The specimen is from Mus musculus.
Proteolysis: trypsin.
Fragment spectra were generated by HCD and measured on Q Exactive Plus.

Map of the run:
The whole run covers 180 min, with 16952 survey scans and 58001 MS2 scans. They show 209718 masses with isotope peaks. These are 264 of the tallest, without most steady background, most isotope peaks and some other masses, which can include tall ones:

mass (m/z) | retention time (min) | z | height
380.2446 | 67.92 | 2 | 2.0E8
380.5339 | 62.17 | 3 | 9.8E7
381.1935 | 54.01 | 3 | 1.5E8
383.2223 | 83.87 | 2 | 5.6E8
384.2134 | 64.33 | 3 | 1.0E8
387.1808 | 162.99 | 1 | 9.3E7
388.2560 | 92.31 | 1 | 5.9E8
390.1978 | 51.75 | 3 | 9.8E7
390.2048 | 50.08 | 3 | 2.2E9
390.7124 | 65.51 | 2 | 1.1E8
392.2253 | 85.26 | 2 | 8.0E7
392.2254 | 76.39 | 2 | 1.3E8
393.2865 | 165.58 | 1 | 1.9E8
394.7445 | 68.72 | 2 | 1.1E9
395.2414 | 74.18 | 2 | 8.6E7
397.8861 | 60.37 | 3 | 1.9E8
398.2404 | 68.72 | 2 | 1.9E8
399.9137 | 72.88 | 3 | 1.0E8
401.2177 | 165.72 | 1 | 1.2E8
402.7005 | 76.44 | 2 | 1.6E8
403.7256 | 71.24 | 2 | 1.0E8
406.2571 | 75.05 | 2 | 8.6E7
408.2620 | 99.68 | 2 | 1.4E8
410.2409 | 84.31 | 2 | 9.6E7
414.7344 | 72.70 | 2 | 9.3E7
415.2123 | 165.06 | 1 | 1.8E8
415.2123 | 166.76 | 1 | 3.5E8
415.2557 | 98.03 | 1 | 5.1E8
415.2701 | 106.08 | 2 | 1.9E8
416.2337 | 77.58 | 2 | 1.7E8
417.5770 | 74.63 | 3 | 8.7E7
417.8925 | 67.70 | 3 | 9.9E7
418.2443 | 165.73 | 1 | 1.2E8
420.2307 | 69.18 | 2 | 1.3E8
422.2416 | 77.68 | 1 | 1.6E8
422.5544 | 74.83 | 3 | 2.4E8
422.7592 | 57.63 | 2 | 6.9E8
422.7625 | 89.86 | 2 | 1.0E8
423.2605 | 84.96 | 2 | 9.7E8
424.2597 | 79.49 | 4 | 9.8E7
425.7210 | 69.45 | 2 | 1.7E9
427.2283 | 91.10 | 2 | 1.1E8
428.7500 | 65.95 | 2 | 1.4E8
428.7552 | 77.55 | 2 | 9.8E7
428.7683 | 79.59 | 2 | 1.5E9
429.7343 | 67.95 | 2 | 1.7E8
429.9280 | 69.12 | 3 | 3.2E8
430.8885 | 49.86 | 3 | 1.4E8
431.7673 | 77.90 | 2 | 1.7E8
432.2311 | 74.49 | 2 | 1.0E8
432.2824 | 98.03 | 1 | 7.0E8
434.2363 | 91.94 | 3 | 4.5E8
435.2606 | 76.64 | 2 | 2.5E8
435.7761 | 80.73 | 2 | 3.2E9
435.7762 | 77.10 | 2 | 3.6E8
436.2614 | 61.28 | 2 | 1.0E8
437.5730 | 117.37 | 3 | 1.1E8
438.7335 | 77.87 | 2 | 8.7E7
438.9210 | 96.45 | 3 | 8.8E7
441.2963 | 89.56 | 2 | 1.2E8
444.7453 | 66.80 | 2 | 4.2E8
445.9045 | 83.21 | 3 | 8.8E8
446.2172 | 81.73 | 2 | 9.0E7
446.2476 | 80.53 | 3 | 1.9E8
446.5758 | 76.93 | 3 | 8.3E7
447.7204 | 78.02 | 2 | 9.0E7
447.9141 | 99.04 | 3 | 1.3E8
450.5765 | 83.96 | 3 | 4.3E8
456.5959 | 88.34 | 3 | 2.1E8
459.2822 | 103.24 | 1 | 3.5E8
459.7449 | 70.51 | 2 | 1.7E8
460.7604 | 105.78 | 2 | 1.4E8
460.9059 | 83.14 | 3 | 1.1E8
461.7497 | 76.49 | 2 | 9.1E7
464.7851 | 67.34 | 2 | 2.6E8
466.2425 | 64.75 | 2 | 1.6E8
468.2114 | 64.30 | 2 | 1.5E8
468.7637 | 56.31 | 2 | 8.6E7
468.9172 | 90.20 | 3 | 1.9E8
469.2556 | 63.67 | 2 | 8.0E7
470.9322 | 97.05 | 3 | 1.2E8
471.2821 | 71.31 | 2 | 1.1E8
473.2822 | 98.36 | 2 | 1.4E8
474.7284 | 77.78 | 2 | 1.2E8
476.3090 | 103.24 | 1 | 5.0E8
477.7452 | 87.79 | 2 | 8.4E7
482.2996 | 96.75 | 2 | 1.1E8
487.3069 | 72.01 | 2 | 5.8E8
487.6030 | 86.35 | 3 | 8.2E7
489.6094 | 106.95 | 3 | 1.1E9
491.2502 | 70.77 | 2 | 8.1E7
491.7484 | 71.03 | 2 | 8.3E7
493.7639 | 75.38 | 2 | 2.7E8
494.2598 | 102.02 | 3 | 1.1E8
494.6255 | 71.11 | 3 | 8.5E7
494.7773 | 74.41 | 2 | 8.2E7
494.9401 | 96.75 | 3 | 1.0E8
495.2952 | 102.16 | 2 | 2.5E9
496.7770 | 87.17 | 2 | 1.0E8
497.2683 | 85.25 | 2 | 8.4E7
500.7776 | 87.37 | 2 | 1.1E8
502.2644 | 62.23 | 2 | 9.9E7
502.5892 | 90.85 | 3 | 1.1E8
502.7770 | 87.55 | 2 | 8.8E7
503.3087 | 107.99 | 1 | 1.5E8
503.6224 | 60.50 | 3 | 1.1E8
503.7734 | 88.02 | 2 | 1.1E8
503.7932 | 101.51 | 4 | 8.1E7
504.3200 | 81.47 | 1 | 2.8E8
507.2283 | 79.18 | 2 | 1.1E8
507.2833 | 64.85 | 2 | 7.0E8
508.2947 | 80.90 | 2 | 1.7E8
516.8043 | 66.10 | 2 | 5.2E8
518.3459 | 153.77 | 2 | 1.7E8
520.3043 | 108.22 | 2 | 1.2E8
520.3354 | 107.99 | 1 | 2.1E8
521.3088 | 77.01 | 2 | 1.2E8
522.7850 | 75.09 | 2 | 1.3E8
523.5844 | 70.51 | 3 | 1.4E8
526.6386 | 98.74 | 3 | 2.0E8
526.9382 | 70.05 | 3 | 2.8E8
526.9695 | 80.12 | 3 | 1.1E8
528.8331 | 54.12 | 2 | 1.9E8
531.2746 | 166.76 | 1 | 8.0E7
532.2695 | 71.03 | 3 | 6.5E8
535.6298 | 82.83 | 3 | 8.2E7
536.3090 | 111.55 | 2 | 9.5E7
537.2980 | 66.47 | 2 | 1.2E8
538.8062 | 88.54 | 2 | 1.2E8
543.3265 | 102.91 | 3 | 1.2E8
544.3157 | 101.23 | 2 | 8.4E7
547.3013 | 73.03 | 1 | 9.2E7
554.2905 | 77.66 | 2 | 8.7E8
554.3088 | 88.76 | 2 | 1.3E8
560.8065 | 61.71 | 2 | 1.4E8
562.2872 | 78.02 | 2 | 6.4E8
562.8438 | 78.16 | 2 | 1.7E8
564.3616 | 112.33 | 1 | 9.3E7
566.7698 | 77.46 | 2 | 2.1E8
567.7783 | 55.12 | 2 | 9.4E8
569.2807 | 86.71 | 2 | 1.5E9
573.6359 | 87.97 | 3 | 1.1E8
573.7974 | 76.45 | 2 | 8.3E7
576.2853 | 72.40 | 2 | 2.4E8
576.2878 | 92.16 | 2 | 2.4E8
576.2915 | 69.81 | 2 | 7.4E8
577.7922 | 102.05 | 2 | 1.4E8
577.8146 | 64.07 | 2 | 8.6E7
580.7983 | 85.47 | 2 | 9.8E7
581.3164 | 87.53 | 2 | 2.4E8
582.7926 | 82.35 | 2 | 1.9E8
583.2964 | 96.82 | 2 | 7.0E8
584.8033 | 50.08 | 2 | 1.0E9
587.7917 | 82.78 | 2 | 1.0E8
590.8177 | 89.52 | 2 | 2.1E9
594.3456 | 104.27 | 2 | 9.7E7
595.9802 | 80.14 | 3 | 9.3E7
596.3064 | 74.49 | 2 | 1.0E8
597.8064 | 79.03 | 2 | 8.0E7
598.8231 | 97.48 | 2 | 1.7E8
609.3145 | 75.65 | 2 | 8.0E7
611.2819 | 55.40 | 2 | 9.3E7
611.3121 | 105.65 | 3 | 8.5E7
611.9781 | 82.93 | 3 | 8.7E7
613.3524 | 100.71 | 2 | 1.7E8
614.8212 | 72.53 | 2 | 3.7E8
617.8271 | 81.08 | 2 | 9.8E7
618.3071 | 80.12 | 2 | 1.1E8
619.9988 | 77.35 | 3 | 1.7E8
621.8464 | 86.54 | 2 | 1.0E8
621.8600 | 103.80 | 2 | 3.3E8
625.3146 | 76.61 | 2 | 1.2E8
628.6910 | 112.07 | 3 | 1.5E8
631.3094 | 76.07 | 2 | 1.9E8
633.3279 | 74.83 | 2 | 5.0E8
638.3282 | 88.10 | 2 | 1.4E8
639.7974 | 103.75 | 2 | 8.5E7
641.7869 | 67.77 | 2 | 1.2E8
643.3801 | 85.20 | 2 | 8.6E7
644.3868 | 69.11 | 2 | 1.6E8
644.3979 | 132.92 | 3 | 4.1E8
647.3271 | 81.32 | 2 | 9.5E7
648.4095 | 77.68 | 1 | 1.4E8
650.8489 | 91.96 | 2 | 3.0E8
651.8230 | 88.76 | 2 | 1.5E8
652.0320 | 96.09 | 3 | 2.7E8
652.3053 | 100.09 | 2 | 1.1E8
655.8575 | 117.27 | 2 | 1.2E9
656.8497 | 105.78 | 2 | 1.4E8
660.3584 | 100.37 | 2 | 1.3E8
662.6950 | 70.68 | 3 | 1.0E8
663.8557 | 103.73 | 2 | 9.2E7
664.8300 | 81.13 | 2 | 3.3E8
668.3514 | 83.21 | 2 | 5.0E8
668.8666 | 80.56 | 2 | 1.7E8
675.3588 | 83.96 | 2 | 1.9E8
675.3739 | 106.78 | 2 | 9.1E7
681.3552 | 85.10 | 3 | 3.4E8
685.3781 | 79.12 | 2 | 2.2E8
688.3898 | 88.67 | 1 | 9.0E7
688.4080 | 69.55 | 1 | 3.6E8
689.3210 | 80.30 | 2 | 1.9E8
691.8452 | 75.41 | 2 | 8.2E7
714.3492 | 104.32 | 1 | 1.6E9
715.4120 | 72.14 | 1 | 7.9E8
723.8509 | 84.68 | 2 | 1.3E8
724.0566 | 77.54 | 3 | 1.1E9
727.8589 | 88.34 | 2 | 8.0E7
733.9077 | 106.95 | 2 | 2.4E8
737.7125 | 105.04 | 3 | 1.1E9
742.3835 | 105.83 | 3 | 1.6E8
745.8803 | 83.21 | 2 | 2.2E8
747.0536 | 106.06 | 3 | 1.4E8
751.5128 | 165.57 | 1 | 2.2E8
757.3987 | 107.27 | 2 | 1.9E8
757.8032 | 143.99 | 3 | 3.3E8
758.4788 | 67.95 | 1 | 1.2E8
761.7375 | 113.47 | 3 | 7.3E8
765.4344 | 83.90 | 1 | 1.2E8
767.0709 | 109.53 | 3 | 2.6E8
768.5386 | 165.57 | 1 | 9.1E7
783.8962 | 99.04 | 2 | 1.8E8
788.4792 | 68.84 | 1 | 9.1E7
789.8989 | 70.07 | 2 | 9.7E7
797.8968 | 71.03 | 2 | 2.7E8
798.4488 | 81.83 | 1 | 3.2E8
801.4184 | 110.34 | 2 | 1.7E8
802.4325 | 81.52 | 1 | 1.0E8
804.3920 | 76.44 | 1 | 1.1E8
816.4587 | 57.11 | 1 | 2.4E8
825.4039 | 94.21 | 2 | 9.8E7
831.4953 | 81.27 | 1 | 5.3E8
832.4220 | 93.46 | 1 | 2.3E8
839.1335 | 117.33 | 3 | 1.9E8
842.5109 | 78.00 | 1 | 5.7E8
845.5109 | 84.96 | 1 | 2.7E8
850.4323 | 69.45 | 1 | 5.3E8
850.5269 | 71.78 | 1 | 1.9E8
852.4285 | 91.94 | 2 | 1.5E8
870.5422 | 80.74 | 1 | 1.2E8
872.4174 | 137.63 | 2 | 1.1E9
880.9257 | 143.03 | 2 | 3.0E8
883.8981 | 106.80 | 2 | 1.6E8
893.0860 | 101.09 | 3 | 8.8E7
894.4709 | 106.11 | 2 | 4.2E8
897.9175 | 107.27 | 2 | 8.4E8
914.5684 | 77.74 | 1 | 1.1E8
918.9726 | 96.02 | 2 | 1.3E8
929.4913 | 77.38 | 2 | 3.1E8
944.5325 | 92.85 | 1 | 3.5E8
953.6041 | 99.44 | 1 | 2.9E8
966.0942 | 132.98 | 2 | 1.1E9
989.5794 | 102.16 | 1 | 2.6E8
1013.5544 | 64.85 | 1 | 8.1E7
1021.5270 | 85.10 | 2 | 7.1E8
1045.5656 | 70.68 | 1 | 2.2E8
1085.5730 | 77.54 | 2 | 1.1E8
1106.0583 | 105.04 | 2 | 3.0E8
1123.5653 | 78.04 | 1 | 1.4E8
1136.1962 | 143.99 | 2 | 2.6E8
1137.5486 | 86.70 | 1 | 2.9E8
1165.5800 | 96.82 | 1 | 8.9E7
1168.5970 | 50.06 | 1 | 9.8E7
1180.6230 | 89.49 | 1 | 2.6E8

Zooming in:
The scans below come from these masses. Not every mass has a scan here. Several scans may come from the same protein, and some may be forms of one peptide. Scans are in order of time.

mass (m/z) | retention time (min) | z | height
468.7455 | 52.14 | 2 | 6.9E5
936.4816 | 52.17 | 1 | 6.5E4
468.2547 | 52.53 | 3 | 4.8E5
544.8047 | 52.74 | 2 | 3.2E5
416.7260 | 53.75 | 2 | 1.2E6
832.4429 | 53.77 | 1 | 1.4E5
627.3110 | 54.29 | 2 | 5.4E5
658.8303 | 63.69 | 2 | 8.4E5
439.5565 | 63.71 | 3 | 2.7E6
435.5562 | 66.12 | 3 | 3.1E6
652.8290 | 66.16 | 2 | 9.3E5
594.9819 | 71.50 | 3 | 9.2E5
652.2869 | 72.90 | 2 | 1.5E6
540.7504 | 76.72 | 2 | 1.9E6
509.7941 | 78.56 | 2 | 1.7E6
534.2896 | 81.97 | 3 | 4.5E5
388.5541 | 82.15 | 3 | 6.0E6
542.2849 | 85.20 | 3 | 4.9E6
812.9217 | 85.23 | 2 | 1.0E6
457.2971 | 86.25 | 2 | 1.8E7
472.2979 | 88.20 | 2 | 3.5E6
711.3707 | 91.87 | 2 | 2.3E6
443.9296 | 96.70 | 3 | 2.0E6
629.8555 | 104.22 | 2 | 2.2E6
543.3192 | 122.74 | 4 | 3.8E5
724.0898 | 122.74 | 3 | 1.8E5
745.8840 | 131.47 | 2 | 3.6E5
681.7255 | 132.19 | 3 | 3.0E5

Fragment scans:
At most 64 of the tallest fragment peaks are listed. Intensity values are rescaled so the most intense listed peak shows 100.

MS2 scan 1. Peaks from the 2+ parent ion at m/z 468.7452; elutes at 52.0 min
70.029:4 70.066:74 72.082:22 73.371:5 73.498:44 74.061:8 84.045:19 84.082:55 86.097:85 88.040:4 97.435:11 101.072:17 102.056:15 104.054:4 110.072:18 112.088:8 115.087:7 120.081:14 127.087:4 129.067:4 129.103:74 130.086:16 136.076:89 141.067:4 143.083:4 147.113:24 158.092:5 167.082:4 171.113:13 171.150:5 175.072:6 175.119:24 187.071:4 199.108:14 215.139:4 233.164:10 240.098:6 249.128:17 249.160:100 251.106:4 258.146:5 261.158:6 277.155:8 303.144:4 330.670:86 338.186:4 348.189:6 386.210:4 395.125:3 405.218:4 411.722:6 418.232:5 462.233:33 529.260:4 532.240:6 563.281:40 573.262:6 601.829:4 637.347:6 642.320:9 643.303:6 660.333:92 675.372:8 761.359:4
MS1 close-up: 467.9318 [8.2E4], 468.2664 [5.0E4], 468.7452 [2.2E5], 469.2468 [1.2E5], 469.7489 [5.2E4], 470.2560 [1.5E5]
Assigned peaks:
y1 147.113
y2 261.158
y3 348.189
y5 462.233
y6 563.281
y7 660.333
y7²⁺ 330.670
b2 277.155
y1-H2O 129.103
y1-NH3 130.086
y7-H2O 642.320
y7-NH3 643.303
a2 249.160
int PT-CO 171.113
int PT 199.108
imm(P) 70.066
imm(T) 74.061
imm(K-NH3) 84.082
imm(L/I) 86.097
imm(Y) 136.076
Interpretation: YIPTGGSNK
ID confidence: 0.99
Alternatives: none

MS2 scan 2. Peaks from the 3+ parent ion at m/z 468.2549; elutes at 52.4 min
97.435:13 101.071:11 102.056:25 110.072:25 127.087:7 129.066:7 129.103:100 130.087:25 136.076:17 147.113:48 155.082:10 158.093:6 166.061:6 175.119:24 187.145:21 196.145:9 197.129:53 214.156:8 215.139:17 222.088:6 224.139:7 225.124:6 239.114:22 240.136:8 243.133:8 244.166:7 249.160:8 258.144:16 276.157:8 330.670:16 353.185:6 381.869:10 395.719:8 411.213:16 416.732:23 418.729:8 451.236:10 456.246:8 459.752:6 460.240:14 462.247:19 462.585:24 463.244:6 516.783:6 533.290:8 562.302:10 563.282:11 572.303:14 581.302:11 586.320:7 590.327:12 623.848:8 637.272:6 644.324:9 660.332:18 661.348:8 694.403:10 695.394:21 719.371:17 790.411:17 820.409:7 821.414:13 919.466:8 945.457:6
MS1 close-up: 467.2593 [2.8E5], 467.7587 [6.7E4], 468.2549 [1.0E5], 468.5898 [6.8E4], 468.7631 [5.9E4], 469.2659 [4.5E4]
Assigned peaks:
y1 147.113
y2 276.157
y4 533.290
y6²⁺ 395.719
y7 919.466
y7²⁺ 460.240
y8²⁺ 516.783
y9²⁺ 581.302
y1-H2O 129.103
y1-NH3 130.087
y2-H2O 258.144
y5-H2O 644.324
y7-H2O²⁺ 451.236
y9-H2O²⁺ 572.303
b2-H2O 224.139
b2-NH3 225.124
b3-H2O 353.185
a1 101.071
a2 214.156
precursor-H2O³⁺ 462.247
imm(E) 102.056
precursor-H2O³⁺ M+1 462.585
Interpretation: QLEIEKEEKEK
ID confidence: 0.99
Alternatives: none

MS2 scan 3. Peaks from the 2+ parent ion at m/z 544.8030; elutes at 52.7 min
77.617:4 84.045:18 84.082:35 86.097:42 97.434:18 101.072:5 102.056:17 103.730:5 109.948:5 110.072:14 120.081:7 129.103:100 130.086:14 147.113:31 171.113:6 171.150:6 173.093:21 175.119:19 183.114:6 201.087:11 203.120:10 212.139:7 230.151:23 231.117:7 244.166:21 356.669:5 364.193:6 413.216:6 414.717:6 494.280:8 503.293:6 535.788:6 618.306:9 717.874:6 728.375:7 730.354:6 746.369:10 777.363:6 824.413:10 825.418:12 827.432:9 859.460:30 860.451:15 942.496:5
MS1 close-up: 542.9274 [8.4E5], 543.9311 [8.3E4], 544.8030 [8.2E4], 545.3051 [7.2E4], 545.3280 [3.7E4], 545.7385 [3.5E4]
Assigned peaks:
y1 147.113
y5 618.306
y6 746.369
y7 859.460
y8²⁺ 494.280
b2 230.151
b8 942.496
y1-H2O 129.103
y1-NH3 130.086
b2-H2O 212.139
imm(E-H2O) 84.045
imm(K-NH3) 84.082
imm(L/I) 86.097
imm(Q) 101.072
imm(E) 102.056
Interpretation: TKLQDENLK
ID confidence: 0.99
Alternatives: none

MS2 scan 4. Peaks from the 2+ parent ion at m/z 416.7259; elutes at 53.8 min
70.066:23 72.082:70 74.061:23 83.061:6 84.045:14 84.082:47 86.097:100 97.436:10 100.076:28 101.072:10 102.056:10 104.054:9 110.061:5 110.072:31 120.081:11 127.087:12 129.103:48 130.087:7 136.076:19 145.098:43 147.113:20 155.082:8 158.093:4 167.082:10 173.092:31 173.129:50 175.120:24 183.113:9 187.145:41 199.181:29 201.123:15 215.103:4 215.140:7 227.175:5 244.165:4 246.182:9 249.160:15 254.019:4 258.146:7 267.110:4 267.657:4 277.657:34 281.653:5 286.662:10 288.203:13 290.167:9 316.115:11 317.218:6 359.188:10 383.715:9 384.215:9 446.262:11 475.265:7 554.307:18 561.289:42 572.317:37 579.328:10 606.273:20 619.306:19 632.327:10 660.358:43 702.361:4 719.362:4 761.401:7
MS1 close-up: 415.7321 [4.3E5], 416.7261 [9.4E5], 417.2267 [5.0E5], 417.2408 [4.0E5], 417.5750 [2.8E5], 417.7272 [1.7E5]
Assigned peaks:
y1 147.113
y2 246.182
y3 317.218
y4 446.262
y5 561.289
y6 660.358
y7 761.401
b2 173.092
y1-H2O 129.103
y1-NH3 130.087
b2-H2O 155.082
a2 145.098
a3 244.165
int DEA 316.115
imm(V) 72.082
imm(T) 74.061
imm(E-H2O) 84.045
imm(K-NH3) 84.082
imm(E) 102.056
Interpretation: ATVDEAVK
ID confidence: 0.99
Alternatives: none

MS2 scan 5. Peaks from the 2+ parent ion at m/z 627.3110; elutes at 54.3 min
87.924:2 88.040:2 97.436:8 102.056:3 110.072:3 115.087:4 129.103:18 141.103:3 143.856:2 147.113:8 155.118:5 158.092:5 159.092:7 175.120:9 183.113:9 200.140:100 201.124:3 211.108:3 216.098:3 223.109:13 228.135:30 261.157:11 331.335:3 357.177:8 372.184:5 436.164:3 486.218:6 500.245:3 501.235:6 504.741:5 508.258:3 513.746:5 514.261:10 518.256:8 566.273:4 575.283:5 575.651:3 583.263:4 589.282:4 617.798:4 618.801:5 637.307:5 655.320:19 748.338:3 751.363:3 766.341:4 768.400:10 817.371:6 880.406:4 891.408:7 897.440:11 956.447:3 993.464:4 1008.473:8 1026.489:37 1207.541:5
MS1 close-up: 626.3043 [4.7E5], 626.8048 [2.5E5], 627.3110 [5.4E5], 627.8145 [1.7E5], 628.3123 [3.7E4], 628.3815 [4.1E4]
Assigned peaks:
y1 147.113
y2 261.157
y4 518.256
y5 655.320
y6 768.400
y7 897.440
y8 1026.489
y8²⁺ 513.746
b2 228.135
b3 357.177
b4 486.218
b8 993.464
y1-H2O 129.103
y3-H2O 372.184
y4-H2O 500.245
y4-NH3 501.235
y5-H2O 637.307
y6-NH3 751.363
y7-NH3 880.406
y8-H2O 1008.473
y8-H2O²⁺ 504.741
b2-NH3 211.108
a2 200.140
precursor-NH3²⁺ 618.801
imm(E) 102.056
imm(H) 110.072
Interpretation: NIEELHQENK
ID confidence: 0.99
Alternatives: none

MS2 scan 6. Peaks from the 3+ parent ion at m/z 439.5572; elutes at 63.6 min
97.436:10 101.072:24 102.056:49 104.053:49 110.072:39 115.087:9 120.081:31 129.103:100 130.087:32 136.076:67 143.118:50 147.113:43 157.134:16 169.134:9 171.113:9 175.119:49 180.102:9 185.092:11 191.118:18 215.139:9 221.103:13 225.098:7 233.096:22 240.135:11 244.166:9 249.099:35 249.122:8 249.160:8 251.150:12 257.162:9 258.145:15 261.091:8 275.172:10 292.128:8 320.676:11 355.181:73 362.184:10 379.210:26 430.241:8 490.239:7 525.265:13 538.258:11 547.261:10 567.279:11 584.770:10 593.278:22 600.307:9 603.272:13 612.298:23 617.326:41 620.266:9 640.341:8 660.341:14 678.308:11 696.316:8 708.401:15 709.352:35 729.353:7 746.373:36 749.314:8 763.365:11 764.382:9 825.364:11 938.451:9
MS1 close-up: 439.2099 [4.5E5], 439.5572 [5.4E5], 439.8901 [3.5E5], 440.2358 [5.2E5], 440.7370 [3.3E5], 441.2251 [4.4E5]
Assigned peaks:
y1 147.113
y2 275.172
y4 567.279
y5 696.316
y6 825.364
y7 938.451
y8²⁺ 538.258
b3 379.210
y1-H2O 129.103
y1-NH3 130.087
y2-H2O 257.162
y2-NH3 258.145
y5-H2O 678.308
y9-H2O²⁺ 593.278
b3-NH3 362.184
imm(Q) 101.072
imm(E) 102.056
imm(H) 110.072
imm(Y) 136.076
Interpretation: IQHLEEEYQK
ID confidence: 0.99
Alternatives: none

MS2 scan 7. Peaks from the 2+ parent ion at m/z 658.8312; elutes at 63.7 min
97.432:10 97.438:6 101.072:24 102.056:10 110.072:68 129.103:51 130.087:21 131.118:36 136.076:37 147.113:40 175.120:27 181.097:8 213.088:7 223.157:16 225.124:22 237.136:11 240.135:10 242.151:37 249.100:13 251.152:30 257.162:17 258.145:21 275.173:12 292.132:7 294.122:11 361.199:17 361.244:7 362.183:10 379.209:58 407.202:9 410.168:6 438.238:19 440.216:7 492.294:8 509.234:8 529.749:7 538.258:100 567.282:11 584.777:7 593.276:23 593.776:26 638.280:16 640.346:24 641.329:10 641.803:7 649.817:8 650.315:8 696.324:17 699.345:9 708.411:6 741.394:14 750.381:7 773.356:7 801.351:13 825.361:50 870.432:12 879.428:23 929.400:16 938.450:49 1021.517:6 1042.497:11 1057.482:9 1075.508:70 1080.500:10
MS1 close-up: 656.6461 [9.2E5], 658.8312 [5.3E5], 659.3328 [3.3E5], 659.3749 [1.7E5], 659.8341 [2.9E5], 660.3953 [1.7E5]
Same neutral mass as scan 6, in a different charge state and at about the same time. Recurring here: that scan's b3, y1, y2, y4, y5, y6, y7 and y8²⁺.
Assigned peaks:
y1 147.113
y2 275.173
y3 438.238
y4 567.282
y5 696.324
y6 825.361
y7 938.450
y8 1075.508
y8²⁺ 538.258
b2 242.151
b3 379.209
b4 492.294
b6 750.381
b7 879.428
b7²⁺ 440.216
b8 1042.497
y1-H2O 129.103
y1-NH3 130.087
y2-H2O 257.162
y2-NH3 258.145
y8-NH3²⁺ 529.749
y9-H2O²⁺ 593.276
y9-NH3²⁺ 593.776
b2-NH3 225.124
b3-H2O 361.199
b3-NH3 362.183
precursor-NH3²⁺ 650.315
int HL-CO 223.157
int HL 251.152
int YQ 292.132
int HLEE 509.234
imm(Q) 101.072
imm(E) 102.056
imm(H) 110.072
imm(Y) 136.076
Interpretation: IQHLEEEYQK
ID confidence: 0.99
Alternatives: none

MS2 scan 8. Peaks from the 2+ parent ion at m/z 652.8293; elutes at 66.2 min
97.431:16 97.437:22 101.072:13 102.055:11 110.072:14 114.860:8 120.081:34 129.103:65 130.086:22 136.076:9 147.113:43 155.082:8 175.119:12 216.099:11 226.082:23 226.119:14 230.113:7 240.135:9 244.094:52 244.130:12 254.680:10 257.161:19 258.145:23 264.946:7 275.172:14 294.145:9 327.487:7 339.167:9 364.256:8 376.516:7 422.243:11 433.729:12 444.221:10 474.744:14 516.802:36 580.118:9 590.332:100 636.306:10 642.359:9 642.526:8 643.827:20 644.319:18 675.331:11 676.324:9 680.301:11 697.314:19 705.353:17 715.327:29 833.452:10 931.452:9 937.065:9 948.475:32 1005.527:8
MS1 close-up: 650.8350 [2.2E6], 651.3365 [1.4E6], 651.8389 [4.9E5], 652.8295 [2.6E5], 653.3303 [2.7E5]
Assigned peaks:
y1 147.113
y2 275.172
y3 422.243
y5 590.332
y6 705.353
y7 833.452
y8 948.475
y8²⁺ 474.744
b2 244.094
b6 715.327
y1-H2O 129.103
y1-NH3 130.086
y2-H2O 257.161
y2-NH3 258.145
y8-NH3 931.452
b2-H2O 226.082
b3-H2O 339.167
b6-H2O 697.314
a1 102.055
a2 216.099
precursor-H2O²⁺ 643.827
precursor-NH3²⁺ 644.319
int DK 244.130
imm(Q) 101.072
imm(F) 120.081
Interpretation: ENIDKDPAFQK
ID confidence: 0.99
Alternatives: none

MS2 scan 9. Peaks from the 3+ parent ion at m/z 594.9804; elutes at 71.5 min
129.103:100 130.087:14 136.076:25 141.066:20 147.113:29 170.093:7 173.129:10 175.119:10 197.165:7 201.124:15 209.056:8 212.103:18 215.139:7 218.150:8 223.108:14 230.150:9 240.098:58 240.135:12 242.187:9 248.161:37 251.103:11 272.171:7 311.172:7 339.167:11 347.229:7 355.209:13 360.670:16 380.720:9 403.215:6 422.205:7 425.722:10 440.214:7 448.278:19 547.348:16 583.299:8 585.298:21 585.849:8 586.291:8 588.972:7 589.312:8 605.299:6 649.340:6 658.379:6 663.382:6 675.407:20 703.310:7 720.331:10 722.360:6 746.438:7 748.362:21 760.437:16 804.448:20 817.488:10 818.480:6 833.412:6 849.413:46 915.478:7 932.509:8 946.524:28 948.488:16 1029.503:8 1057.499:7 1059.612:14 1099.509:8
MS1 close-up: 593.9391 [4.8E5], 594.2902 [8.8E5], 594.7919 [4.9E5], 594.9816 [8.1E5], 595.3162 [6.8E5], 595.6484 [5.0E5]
Assigned peaks:
y1 147.113
y2 248.161
y3 347.229
y4 448.278
y5 547.348
y6 675.407
y7 804.448
y8 932.509
y11²⁺ 649.340
y1-H2O 129.103
y1-NH3 130.087
y6-NH3 658.379
y8-NH3 915.478
b2-H2O 240.135
b5-H2O 605.299
b6-H2O 720.331
b6-H2O²⁺ 360.670
b7-H2O 833.412
a2 230.150
precursor-H2O³⁺ 588.972
precursor-NH3³⁺ 589.312
Interpretation: EKEVHDLQEQVTVTK
ID confidence: 0.99
Alternatives: none

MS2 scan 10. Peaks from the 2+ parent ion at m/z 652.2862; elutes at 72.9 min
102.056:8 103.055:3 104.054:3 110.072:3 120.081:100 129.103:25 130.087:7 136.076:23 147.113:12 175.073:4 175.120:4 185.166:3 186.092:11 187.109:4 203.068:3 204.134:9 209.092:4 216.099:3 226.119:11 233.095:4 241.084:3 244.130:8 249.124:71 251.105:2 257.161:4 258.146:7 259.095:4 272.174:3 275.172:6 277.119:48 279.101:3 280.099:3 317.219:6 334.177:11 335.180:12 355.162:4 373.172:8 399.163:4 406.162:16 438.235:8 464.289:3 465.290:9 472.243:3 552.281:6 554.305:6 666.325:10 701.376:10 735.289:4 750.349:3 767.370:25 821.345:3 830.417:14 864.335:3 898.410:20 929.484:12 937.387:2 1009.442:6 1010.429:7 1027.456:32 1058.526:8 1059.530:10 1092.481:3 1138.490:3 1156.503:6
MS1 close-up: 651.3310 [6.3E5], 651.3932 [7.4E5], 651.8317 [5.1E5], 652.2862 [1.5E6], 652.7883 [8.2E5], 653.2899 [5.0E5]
Assigned peaks:
y1 147.113
y2 275.172
y3 438.235
y4 552.281
y5 666.325
y6 767.370
y7 898.410
y8 1027.456
y9 1156.503
b2 277.119
b3 406.162
y1-H2O 129.103
y1-NH3 130.087
y2-H2O 257.161
y2-NH3 258.146
y6-NH3 750.349
y8-H2O 1009.442
y8-NH3 1010.429
y9-H2O 1138.490
a2 249.124
int TN 216.099
int MT 233.095
int EE-H2O 241.084
int EE 259.095
imm(E) 102.056
imm(M) 104.054
imm(F) 120.081
imm(Y) 136.076
Interpretation: FEEMTNNYQK
ID confidence: 0.99
Alternatives: none

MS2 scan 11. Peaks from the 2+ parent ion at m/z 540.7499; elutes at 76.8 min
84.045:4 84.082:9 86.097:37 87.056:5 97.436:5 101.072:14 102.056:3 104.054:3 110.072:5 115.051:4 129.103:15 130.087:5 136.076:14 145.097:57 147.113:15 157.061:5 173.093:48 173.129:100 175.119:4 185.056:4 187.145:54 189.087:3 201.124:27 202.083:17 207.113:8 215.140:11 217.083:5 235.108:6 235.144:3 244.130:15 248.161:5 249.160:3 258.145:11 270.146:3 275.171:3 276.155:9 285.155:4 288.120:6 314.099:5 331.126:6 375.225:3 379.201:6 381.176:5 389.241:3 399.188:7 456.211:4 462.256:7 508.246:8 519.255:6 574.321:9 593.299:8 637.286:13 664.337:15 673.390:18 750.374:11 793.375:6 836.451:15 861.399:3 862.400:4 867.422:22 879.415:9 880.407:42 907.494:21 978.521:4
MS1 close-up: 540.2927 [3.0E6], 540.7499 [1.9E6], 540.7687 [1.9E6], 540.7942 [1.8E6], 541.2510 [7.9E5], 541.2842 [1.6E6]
Assigned peaks:
y1 147.113
y2 248.161
y3 379.201
y4 508.246
y5 637.286
y6 750.374
y7 879.415
b2 202.083
b3 331.126
y1-H2O 129.103
y1-NH3 130.087
y7-H2O 861.399
b2-NH3 185.056
b3-NH3 314.099
imm(E-H2O) 84.045
imm(K-NH3) 84.082
imm(L/I) 86.097
imm(N) 87.056
imm(E) 102.056
imm(M) 104.054
Interpretation: SNELEEMTK
ID confidence: 0.99
Alternatives: none
Probable co-eluting peptide: SLSEAMSVEK, charge 2, m/z 540.77; its peaks: b2 201.124, y2 276.155, y3 375.225, y4 462.256, y5 593.299, y6 664.337, y7 793.375, y8 880.407

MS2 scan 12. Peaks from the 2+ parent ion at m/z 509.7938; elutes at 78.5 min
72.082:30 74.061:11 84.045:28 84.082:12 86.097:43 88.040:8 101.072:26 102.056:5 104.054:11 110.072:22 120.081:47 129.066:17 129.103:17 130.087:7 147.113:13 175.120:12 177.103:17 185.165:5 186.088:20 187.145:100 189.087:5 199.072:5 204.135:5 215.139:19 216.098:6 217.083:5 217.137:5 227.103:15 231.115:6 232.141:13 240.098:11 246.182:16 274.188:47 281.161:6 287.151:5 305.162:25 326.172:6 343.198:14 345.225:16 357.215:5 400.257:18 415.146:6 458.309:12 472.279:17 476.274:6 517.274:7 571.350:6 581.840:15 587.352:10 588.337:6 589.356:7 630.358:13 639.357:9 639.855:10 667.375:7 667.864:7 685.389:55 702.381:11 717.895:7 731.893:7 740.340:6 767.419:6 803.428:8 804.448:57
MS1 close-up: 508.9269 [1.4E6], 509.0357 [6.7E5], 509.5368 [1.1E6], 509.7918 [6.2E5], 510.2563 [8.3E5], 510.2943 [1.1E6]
Assigned peaks:
y1 147.113
y2 246.182
y4 476.274
y5 589.356
y7 804.448
b2 215.139
y1-H2O 129.103
y1-NH3 130.087
y3-H2O 357.215
y5-H2O 571.350
a1 74.061
a2 187.145
int QLT 343.198
imm(V) 72.082
imm(E-H2O) 84.045
imm(K-NH3) 84.082
imm(L/I) 86.097
imm(Q) 101.072
imm(E) 102.056
Interpretation: TISQLTEVK
ID confidence: 0.99
Alternatives: none

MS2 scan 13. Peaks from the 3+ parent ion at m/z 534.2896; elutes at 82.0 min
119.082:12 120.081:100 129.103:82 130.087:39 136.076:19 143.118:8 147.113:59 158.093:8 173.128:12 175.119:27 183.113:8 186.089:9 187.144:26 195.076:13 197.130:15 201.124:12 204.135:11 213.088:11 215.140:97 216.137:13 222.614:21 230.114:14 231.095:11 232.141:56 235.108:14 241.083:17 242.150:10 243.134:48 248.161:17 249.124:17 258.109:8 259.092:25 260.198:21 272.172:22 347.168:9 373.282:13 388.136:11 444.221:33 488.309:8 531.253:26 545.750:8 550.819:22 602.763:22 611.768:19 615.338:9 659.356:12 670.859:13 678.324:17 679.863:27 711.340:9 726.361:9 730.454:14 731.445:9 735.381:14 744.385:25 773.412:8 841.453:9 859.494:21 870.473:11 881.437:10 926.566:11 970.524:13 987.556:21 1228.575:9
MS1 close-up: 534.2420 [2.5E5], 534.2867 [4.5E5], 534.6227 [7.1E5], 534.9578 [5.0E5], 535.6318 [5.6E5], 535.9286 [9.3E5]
Assigned peaks:
y1 147.113
y2 260.198
y3 373.282
y3²⁺ 187.144
y4 488.309
y6 730.454
y7 859.494
y8 987.556
y9²⁺ 550.819
y10²⁺ 615.338
y11²⁺ 679.863
y12²⁺ 744.385
b2 243.134
b10 1228.575
y1-H2O 129.103
y1-NH3 130.087
y8-NH3 970.524
y11-H2O²⁺ 670.859
y12-H2O²⁺ 735.381
a2 215.140
int EEE 388.136
Interpretation: LEEEIQENKDLIK
ID confidence: 0.99
Alternatives: none

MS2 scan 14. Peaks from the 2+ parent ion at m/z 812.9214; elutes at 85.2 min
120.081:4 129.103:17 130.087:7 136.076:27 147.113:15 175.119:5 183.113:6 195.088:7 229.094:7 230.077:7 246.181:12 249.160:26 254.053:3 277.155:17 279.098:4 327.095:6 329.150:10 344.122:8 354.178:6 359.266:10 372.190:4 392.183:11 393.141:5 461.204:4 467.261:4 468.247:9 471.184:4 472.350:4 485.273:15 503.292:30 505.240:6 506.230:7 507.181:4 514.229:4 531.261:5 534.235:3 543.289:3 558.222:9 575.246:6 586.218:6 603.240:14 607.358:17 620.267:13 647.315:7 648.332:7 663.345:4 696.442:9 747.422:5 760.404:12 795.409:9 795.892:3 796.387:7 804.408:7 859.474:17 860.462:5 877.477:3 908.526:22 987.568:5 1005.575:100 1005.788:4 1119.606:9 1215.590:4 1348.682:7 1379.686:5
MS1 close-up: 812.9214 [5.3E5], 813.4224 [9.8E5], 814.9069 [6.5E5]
Assigned peaks:
y1 147.113
y2 246.181
y3 359.266
y4 472.350
y6 696.442
y8 908.526
y9 1005.575
y9²⁺ 503.292
y10 1119.606
y12 1348.682
b2 277.155
b3 392.183
b4 506.230
b5 620.267
y1-H2O 129.103
y1-NH3 130.087
y9-H2O 987.568
b5-NH3 603.240
a2 249.160
precursor-NH3²⁺ 804.408
int NN 229.094
int DN 230.077
int YD 279.098
int DNN 344.122
int YDN 393.141
int PPDSH 534.235
int PPDSHL 647.315
int PDSHLL 663.345
imm(Y) 136.076
Interpretation: LYDNNPPDSHLLVK
ID confidence: 0.99
Alternatives: none

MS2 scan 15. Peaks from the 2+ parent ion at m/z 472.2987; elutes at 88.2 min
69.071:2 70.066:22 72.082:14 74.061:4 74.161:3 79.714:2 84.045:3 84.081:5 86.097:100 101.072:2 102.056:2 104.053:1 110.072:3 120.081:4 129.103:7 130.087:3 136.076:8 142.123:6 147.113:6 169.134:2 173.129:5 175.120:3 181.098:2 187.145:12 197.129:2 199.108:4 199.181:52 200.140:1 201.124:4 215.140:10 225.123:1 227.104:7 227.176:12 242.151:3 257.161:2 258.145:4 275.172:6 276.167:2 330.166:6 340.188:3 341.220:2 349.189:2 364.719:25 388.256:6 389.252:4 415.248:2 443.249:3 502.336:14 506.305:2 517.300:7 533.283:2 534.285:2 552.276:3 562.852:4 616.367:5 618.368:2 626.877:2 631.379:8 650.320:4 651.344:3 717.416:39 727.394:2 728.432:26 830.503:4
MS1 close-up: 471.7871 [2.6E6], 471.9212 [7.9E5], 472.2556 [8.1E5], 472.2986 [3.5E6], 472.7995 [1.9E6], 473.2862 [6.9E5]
Assigned peaks:
y1 147.113
y2 275.172
y3 388.256
y4 517.300
y5 616.367
y6 717.416
y7 830.503
b2 227.176
y1-H2O 129.103
y1-NH3 130.087
y2-H2O 257.161
y2-NH3 258.145
a2 199.181
int TV-CO 173.129
int IT-CO 187.145
int IT-H2O 197.129
int TV 201.124
int IT 215.140
int LQ 242.151
int TVE 330.166
int ITVE 443.249
imm(V) 72.082
imm(T) 74.061
imm(E-H2O) 84.045
imm(K-NH3) 84.081
imm(L/I) 86.097
imm(Q) 101.072
imm(E) 102.056
Interpretation: LITVELQK
ID confidence: 0.99
Alternatives: none
Probable co-eluting peptide: VSHIDVITAEMAK, charge 3, m/z 471.92; its peaks: y3 349.189, b5 552.276, y6 650.320, b6 651.344

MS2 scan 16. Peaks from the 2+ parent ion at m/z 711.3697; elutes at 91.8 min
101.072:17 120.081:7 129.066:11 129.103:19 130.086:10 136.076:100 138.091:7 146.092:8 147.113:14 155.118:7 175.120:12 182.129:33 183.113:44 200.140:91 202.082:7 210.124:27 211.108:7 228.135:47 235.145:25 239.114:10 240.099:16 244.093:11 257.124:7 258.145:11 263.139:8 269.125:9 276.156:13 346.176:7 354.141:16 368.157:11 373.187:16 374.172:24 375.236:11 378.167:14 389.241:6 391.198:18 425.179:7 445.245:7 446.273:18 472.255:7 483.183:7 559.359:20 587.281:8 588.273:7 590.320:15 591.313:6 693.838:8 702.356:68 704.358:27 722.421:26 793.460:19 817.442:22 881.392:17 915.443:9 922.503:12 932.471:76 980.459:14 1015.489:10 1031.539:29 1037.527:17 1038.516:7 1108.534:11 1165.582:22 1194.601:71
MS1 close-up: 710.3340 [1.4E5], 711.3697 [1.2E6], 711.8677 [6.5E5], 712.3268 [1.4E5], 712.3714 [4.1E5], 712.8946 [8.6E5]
Assigned peaks:
y1 147.113
y2 276.156
y3 389.241
y5 590.320
y6 704.358
y7 817.442
y8 932.471
y9 1031.539
y10 1194.601
b2 228.135
b3 391.198
y1-H2O 129.103
y1-NH3 130.086
y2-H2O 258.145
y8-NH3 915.443
b2-H2O 210.124
b2-NH3 211.108
b3-H2O 373.187
b3-NH3 374.172
b4-H2O 472.255
b5-H2O 587.281
b5-NH3 588.273
b9-H2O 1015.489
a1 101.072
a2 200.140
precursor-H2O²⁺ 702.356
int NS 202.082
int VY-CO 235.145
int VY 263.139
int YVD 378.167
imm(Y) 136.076
Interpretation: QVYVDLNSNIEK
ID confidence: 0.99
Alternatives: none

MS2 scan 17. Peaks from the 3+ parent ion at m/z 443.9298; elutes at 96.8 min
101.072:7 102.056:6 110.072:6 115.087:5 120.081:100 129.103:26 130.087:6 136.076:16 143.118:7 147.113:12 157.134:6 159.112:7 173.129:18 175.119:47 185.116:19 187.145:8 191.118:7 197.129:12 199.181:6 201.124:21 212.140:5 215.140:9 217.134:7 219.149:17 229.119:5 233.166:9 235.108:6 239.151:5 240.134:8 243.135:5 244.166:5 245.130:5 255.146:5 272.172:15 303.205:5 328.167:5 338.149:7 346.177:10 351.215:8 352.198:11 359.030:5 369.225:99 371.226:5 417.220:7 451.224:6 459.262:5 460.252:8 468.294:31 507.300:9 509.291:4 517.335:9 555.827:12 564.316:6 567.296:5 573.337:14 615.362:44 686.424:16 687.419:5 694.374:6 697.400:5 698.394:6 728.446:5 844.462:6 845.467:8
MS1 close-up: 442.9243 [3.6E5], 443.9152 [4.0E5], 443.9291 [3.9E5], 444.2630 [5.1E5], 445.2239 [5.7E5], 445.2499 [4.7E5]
Assigned peaks:
y1 175.119
y2 272.172
y3 369.225
y3²⁺ 185.116
y4 468.294
y5 615.362
y6 728.446
y2-NH3 255.146
y3-H2O 351.215
y3-NH3 352.198
b2-H2O 239.151
b2-NH3 240.134
b6-H2O 697.400
b6-NH3 698.394
a1 101.072
int TL-CO 187.145
int VP 197.129
int TL 215.140
int PF-CO 217.134
int PF 245.130
int PFT-H2O 328.167
int PFT 346.177
int PFTL 459.262
imm(F) 120.081
Interpretation: QKPFTLFVPPR
ID confidence: 0.99
Alternatives: none

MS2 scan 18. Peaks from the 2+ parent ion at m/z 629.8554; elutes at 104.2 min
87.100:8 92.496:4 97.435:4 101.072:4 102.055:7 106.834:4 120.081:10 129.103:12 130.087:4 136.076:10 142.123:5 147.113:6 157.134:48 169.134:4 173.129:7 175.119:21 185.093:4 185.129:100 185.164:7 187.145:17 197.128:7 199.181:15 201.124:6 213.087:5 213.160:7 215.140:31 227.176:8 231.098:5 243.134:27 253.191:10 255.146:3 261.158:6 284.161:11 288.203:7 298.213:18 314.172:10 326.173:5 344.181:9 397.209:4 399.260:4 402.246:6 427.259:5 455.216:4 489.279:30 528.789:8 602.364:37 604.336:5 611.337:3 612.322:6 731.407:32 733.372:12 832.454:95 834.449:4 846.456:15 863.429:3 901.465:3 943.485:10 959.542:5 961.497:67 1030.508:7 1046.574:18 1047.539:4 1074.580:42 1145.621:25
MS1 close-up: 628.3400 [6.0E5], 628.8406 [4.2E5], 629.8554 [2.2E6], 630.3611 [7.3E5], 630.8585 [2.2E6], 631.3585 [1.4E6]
Assigned peaks:
y1 175.119
y2 288.203
y3 402.246
y4 489.279
y5 602.364
y6 731.407
y7 832.454
y8 961.497
y9 1074.580
y10 1145.621
b2 185.129
b3 298.213
b4 427.259
y8-H2O 943.485
y9-H2O²⁺ 528.789
a2 157.134
a4 399.260
int LS-CO 173.129
int LS 201.124
int ET-H2O 213.087
int LE-CO 215.140
int ET 231.098
int LE 243.134
int ALE 314.172
int LET-H2O 326.173
int LET 344.181
imm(E) 102.055
Interpretation: IALETELSNIR
ID confidence: 0.99
Alternatives: none

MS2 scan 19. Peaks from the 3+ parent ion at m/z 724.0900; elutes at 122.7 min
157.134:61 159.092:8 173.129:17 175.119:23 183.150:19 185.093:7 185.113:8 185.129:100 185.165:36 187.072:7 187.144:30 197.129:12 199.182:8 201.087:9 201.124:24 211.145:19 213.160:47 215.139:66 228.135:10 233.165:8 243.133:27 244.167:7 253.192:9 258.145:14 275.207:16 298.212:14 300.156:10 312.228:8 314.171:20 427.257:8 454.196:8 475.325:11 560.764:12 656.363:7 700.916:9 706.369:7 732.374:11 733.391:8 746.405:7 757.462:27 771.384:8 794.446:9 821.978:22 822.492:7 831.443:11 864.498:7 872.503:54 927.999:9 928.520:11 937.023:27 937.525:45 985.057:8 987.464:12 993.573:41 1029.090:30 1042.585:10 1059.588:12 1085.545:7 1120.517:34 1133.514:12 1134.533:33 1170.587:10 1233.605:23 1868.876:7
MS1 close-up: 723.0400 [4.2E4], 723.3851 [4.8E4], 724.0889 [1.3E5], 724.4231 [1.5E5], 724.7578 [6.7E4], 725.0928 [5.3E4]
Compared with scan 18, this peptide measures about 911.55 Da heavier. Shared peaks include scan 18's b2, b3 and b4.
Assigned peaks:
y2 275.207
y4 475.325
y12²⁺ 700.916
y13²⁺ 757.462
y14²⁺ 821.978
y15²⁺ 872.503
y16²⁺ 937.023
y17²⁺ 993.573
y18²⁺ 1029.090
b2 185.129
b3 298.212
b4 427.257
y16-NH3²⁺ 928.520
y17-NH3²⁺ 985.057
b13-H2O²⁺ 733.391
a2 157.134
int ALE 314.171
y16²⁺ M+1 937.525
Interpretation: IALETELSNIRNELVSLKK
ID confidence: 0.99
Alternatives: none

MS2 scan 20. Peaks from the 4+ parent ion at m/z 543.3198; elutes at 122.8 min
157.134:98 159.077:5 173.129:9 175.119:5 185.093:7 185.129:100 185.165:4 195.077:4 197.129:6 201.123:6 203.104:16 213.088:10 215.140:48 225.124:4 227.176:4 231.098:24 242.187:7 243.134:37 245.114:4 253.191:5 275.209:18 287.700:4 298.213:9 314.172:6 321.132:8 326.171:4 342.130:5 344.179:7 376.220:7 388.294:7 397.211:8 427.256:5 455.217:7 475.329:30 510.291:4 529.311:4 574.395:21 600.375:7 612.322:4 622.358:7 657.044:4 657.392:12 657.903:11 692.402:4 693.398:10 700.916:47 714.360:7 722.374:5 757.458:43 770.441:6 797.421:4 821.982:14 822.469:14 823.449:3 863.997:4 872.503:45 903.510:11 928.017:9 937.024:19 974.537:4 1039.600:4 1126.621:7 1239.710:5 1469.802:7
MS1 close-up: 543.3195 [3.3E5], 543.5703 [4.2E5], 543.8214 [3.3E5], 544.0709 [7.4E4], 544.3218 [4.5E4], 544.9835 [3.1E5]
The same neutral mass as scan 19, at another charge and at about the same time. Shared peaks include scan 19's b4, y2, y4, y12²⁺, y13²⁺, y14²⁺, y15²⁺ and y16²⁺.
Assigned peaks:
y2 275.209
y3 388.294
y4 475.329
y5 574.395
y5²⁺ 287.700
y10²⁺ 600.375
y12²⁺ 700.916
y13²⁺ 757.458
y14²⁺ 821.982
y15²⁺ 872.503
y16²⁺ 937.024
b2 185.129
b3 298.213
b4 427.256
y12-NH3²⁺ 692.402
y15-NH3²⁺ 863.997
y16-H2O²⁺ 928.017
b5-H2O 510.291
a2 157.134
int LS-CO 173.129
int LS 201.123
int ET-CO 203.104
int ET-H2O 213.088
int LE-CO 215.140
int LE-H2O 225.124
int ET 231.098
int LK 242.187
int LE 243.134
int ALE 314.172
Interpretation: IALETELSNIRNELVSLKK
ID confidence: 0.99
Alternatives: none

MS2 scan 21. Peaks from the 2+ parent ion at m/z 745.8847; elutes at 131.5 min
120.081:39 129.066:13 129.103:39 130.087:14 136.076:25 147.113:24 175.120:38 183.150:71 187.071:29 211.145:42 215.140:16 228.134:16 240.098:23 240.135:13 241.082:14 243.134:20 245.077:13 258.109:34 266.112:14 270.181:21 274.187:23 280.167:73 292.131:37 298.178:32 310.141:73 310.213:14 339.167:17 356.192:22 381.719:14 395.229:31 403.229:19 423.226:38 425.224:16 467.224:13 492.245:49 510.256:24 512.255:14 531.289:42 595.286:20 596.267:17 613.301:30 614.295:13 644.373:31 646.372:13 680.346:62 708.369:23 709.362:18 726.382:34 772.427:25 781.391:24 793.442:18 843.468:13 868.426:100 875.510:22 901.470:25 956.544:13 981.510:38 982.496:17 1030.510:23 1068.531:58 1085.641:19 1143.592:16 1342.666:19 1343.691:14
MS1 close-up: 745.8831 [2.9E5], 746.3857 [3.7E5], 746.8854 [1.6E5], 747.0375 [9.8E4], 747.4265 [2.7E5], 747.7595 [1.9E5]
Assigned peaks:
y1 147.113
y3 425.224
y4 512.255
y6 680.346
y7 781.391
y8 868.426
y9 981.510
y10 1068.531
b3 310.141
b4 423.226
b5 510.256
y1-H2O 129.103
y1-NH3 130.087
b3-H2O 292.131
b5-H2O 492.245
a4 395.229
int PLS-H2O 280.167
int PLS 298.178
imm(F) 120.081
Interpretation: (-17.03)-QTPLSLSTPASFMK
ID confidence: 0.99
Alternatives: none

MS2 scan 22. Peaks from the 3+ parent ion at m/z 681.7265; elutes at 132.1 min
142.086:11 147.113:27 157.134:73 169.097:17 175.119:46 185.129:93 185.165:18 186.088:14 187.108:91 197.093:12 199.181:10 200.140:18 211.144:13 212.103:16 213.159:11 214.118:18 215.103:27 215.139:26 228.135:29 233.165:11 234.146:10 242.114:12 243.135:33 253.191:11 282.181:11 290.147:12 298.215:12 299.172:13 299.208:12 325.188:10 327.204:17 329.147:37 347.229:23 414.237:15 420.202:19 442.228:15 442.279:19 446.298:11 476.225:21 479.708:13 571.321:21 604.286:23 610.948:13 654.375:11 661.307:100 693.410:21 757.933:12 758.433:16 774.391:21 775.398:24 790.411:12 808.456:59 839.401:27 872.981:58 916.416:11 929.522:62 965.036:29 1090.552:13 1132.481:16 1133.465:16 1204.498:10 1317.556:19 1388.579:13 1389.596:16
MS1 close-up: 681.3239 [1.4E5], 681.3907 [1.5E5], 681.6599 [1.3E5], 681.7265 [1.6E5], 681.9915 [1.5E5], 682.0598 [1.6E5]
Assigned peaks:
y1 147.113
y3 347.229
y4 446.298
y12²⁺ 693.410
y13²⁺ 757.933
y14²⁺ 808.456
y15²⁺ 872.981
y16²⁺ 929.522
y17²⁺ 965.036
b2 185.129
b3 298.215
y4-NH3²⁺ 215.139
a2 157.134
y13²⁺ M+1 758.433
Interpretation: IALETELSNIRNELVSLK with an M+1 precursor
ID confidence: 0.99
Alternatives: none

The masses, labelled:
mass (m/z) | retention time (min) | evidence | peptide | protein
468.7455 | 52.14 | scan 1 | YIPTGGSNK | Sycp1
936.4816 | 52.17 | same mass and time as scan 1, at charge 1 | YIPTGGSNK | Sycp1
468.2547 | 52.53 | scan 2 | QLEIEKEEKEK | Sycp1
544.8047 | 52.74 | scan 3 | TKLQDENLK | Sycp1
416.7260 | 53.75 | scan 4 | ATVDEAVK | Sycp1
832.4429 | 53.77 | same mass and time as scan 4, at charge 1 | ATVDEAVK | Sycp1
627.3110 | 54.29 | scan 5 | NIEELHQENK | Sycp1
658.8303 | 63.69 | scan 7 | IQHLEEEYQK | Sycp1
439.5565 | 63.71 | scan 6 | IQHLEEEYQK | Sycp1
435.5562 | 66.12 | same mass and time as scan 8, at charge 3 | ENIDKDPAFQK | Sycp1
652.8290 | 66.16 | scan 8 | ENIDKDPAFQK | Sycp1
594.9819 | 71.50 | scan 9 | EKEVHDLQEQVTVTK | Sycp1
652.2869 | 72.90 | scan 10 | FEEMTNNYQK | Sycp1
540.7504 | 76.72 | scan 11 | SNELEEMTK | Sycp1
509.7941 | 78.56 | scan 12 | TISQLTEVK | Sycp1
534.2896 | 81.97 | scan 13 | LEEEIQENKDLIK | Sycp1
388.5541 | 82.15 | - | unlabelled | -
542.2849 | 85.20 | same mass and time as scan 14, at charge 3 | LYDNNPPDSHLLVK | Sycp1
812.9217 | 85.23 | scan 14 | LYDNNPPDSHLLVK | Sycp1
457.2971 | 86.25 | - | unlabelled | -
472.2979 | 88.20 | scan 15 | LITVELQK | Sycp1
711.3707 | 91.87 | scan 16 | QVYVDLNSNIEK | Sycp1
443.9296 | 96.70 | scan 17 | QKPFTLFVPPR | Sycp1
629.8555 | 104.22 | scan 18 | IALETELSNIR | Sycp1
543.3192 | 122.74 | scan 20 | IALETELSNIRNELVSLKK | Sycp1
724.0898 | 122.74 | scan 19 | IALETELSNIRNELVSLKK | Sycp1
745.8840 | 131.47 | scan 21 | (-17.03)-QTPLSLSTPASFMK | Sycp1
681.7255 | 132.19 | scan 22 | IALETELSNIRNELVSLK with an M+1 precursor | Sycp1

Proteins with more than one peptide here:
- Scans 1, 2, 3, 4, 5, 6, 7, 8, 9, 10, 11, 12, 13, 14, 15, 16, 17, 18, 19, 20, 21 and 22: 20 peptides of Synaptonemal complex protein 1 (Sycp1, Q62209). These scans cover residues 4-14, 56-66, 159-171, 206-217, 247-256, 300-308, 348-356, 404-411, 413-421, 472-486, 632-641, 675-684, 705-712, 765-794, 890-898, 931-944 and 948-961 of its 993 residues.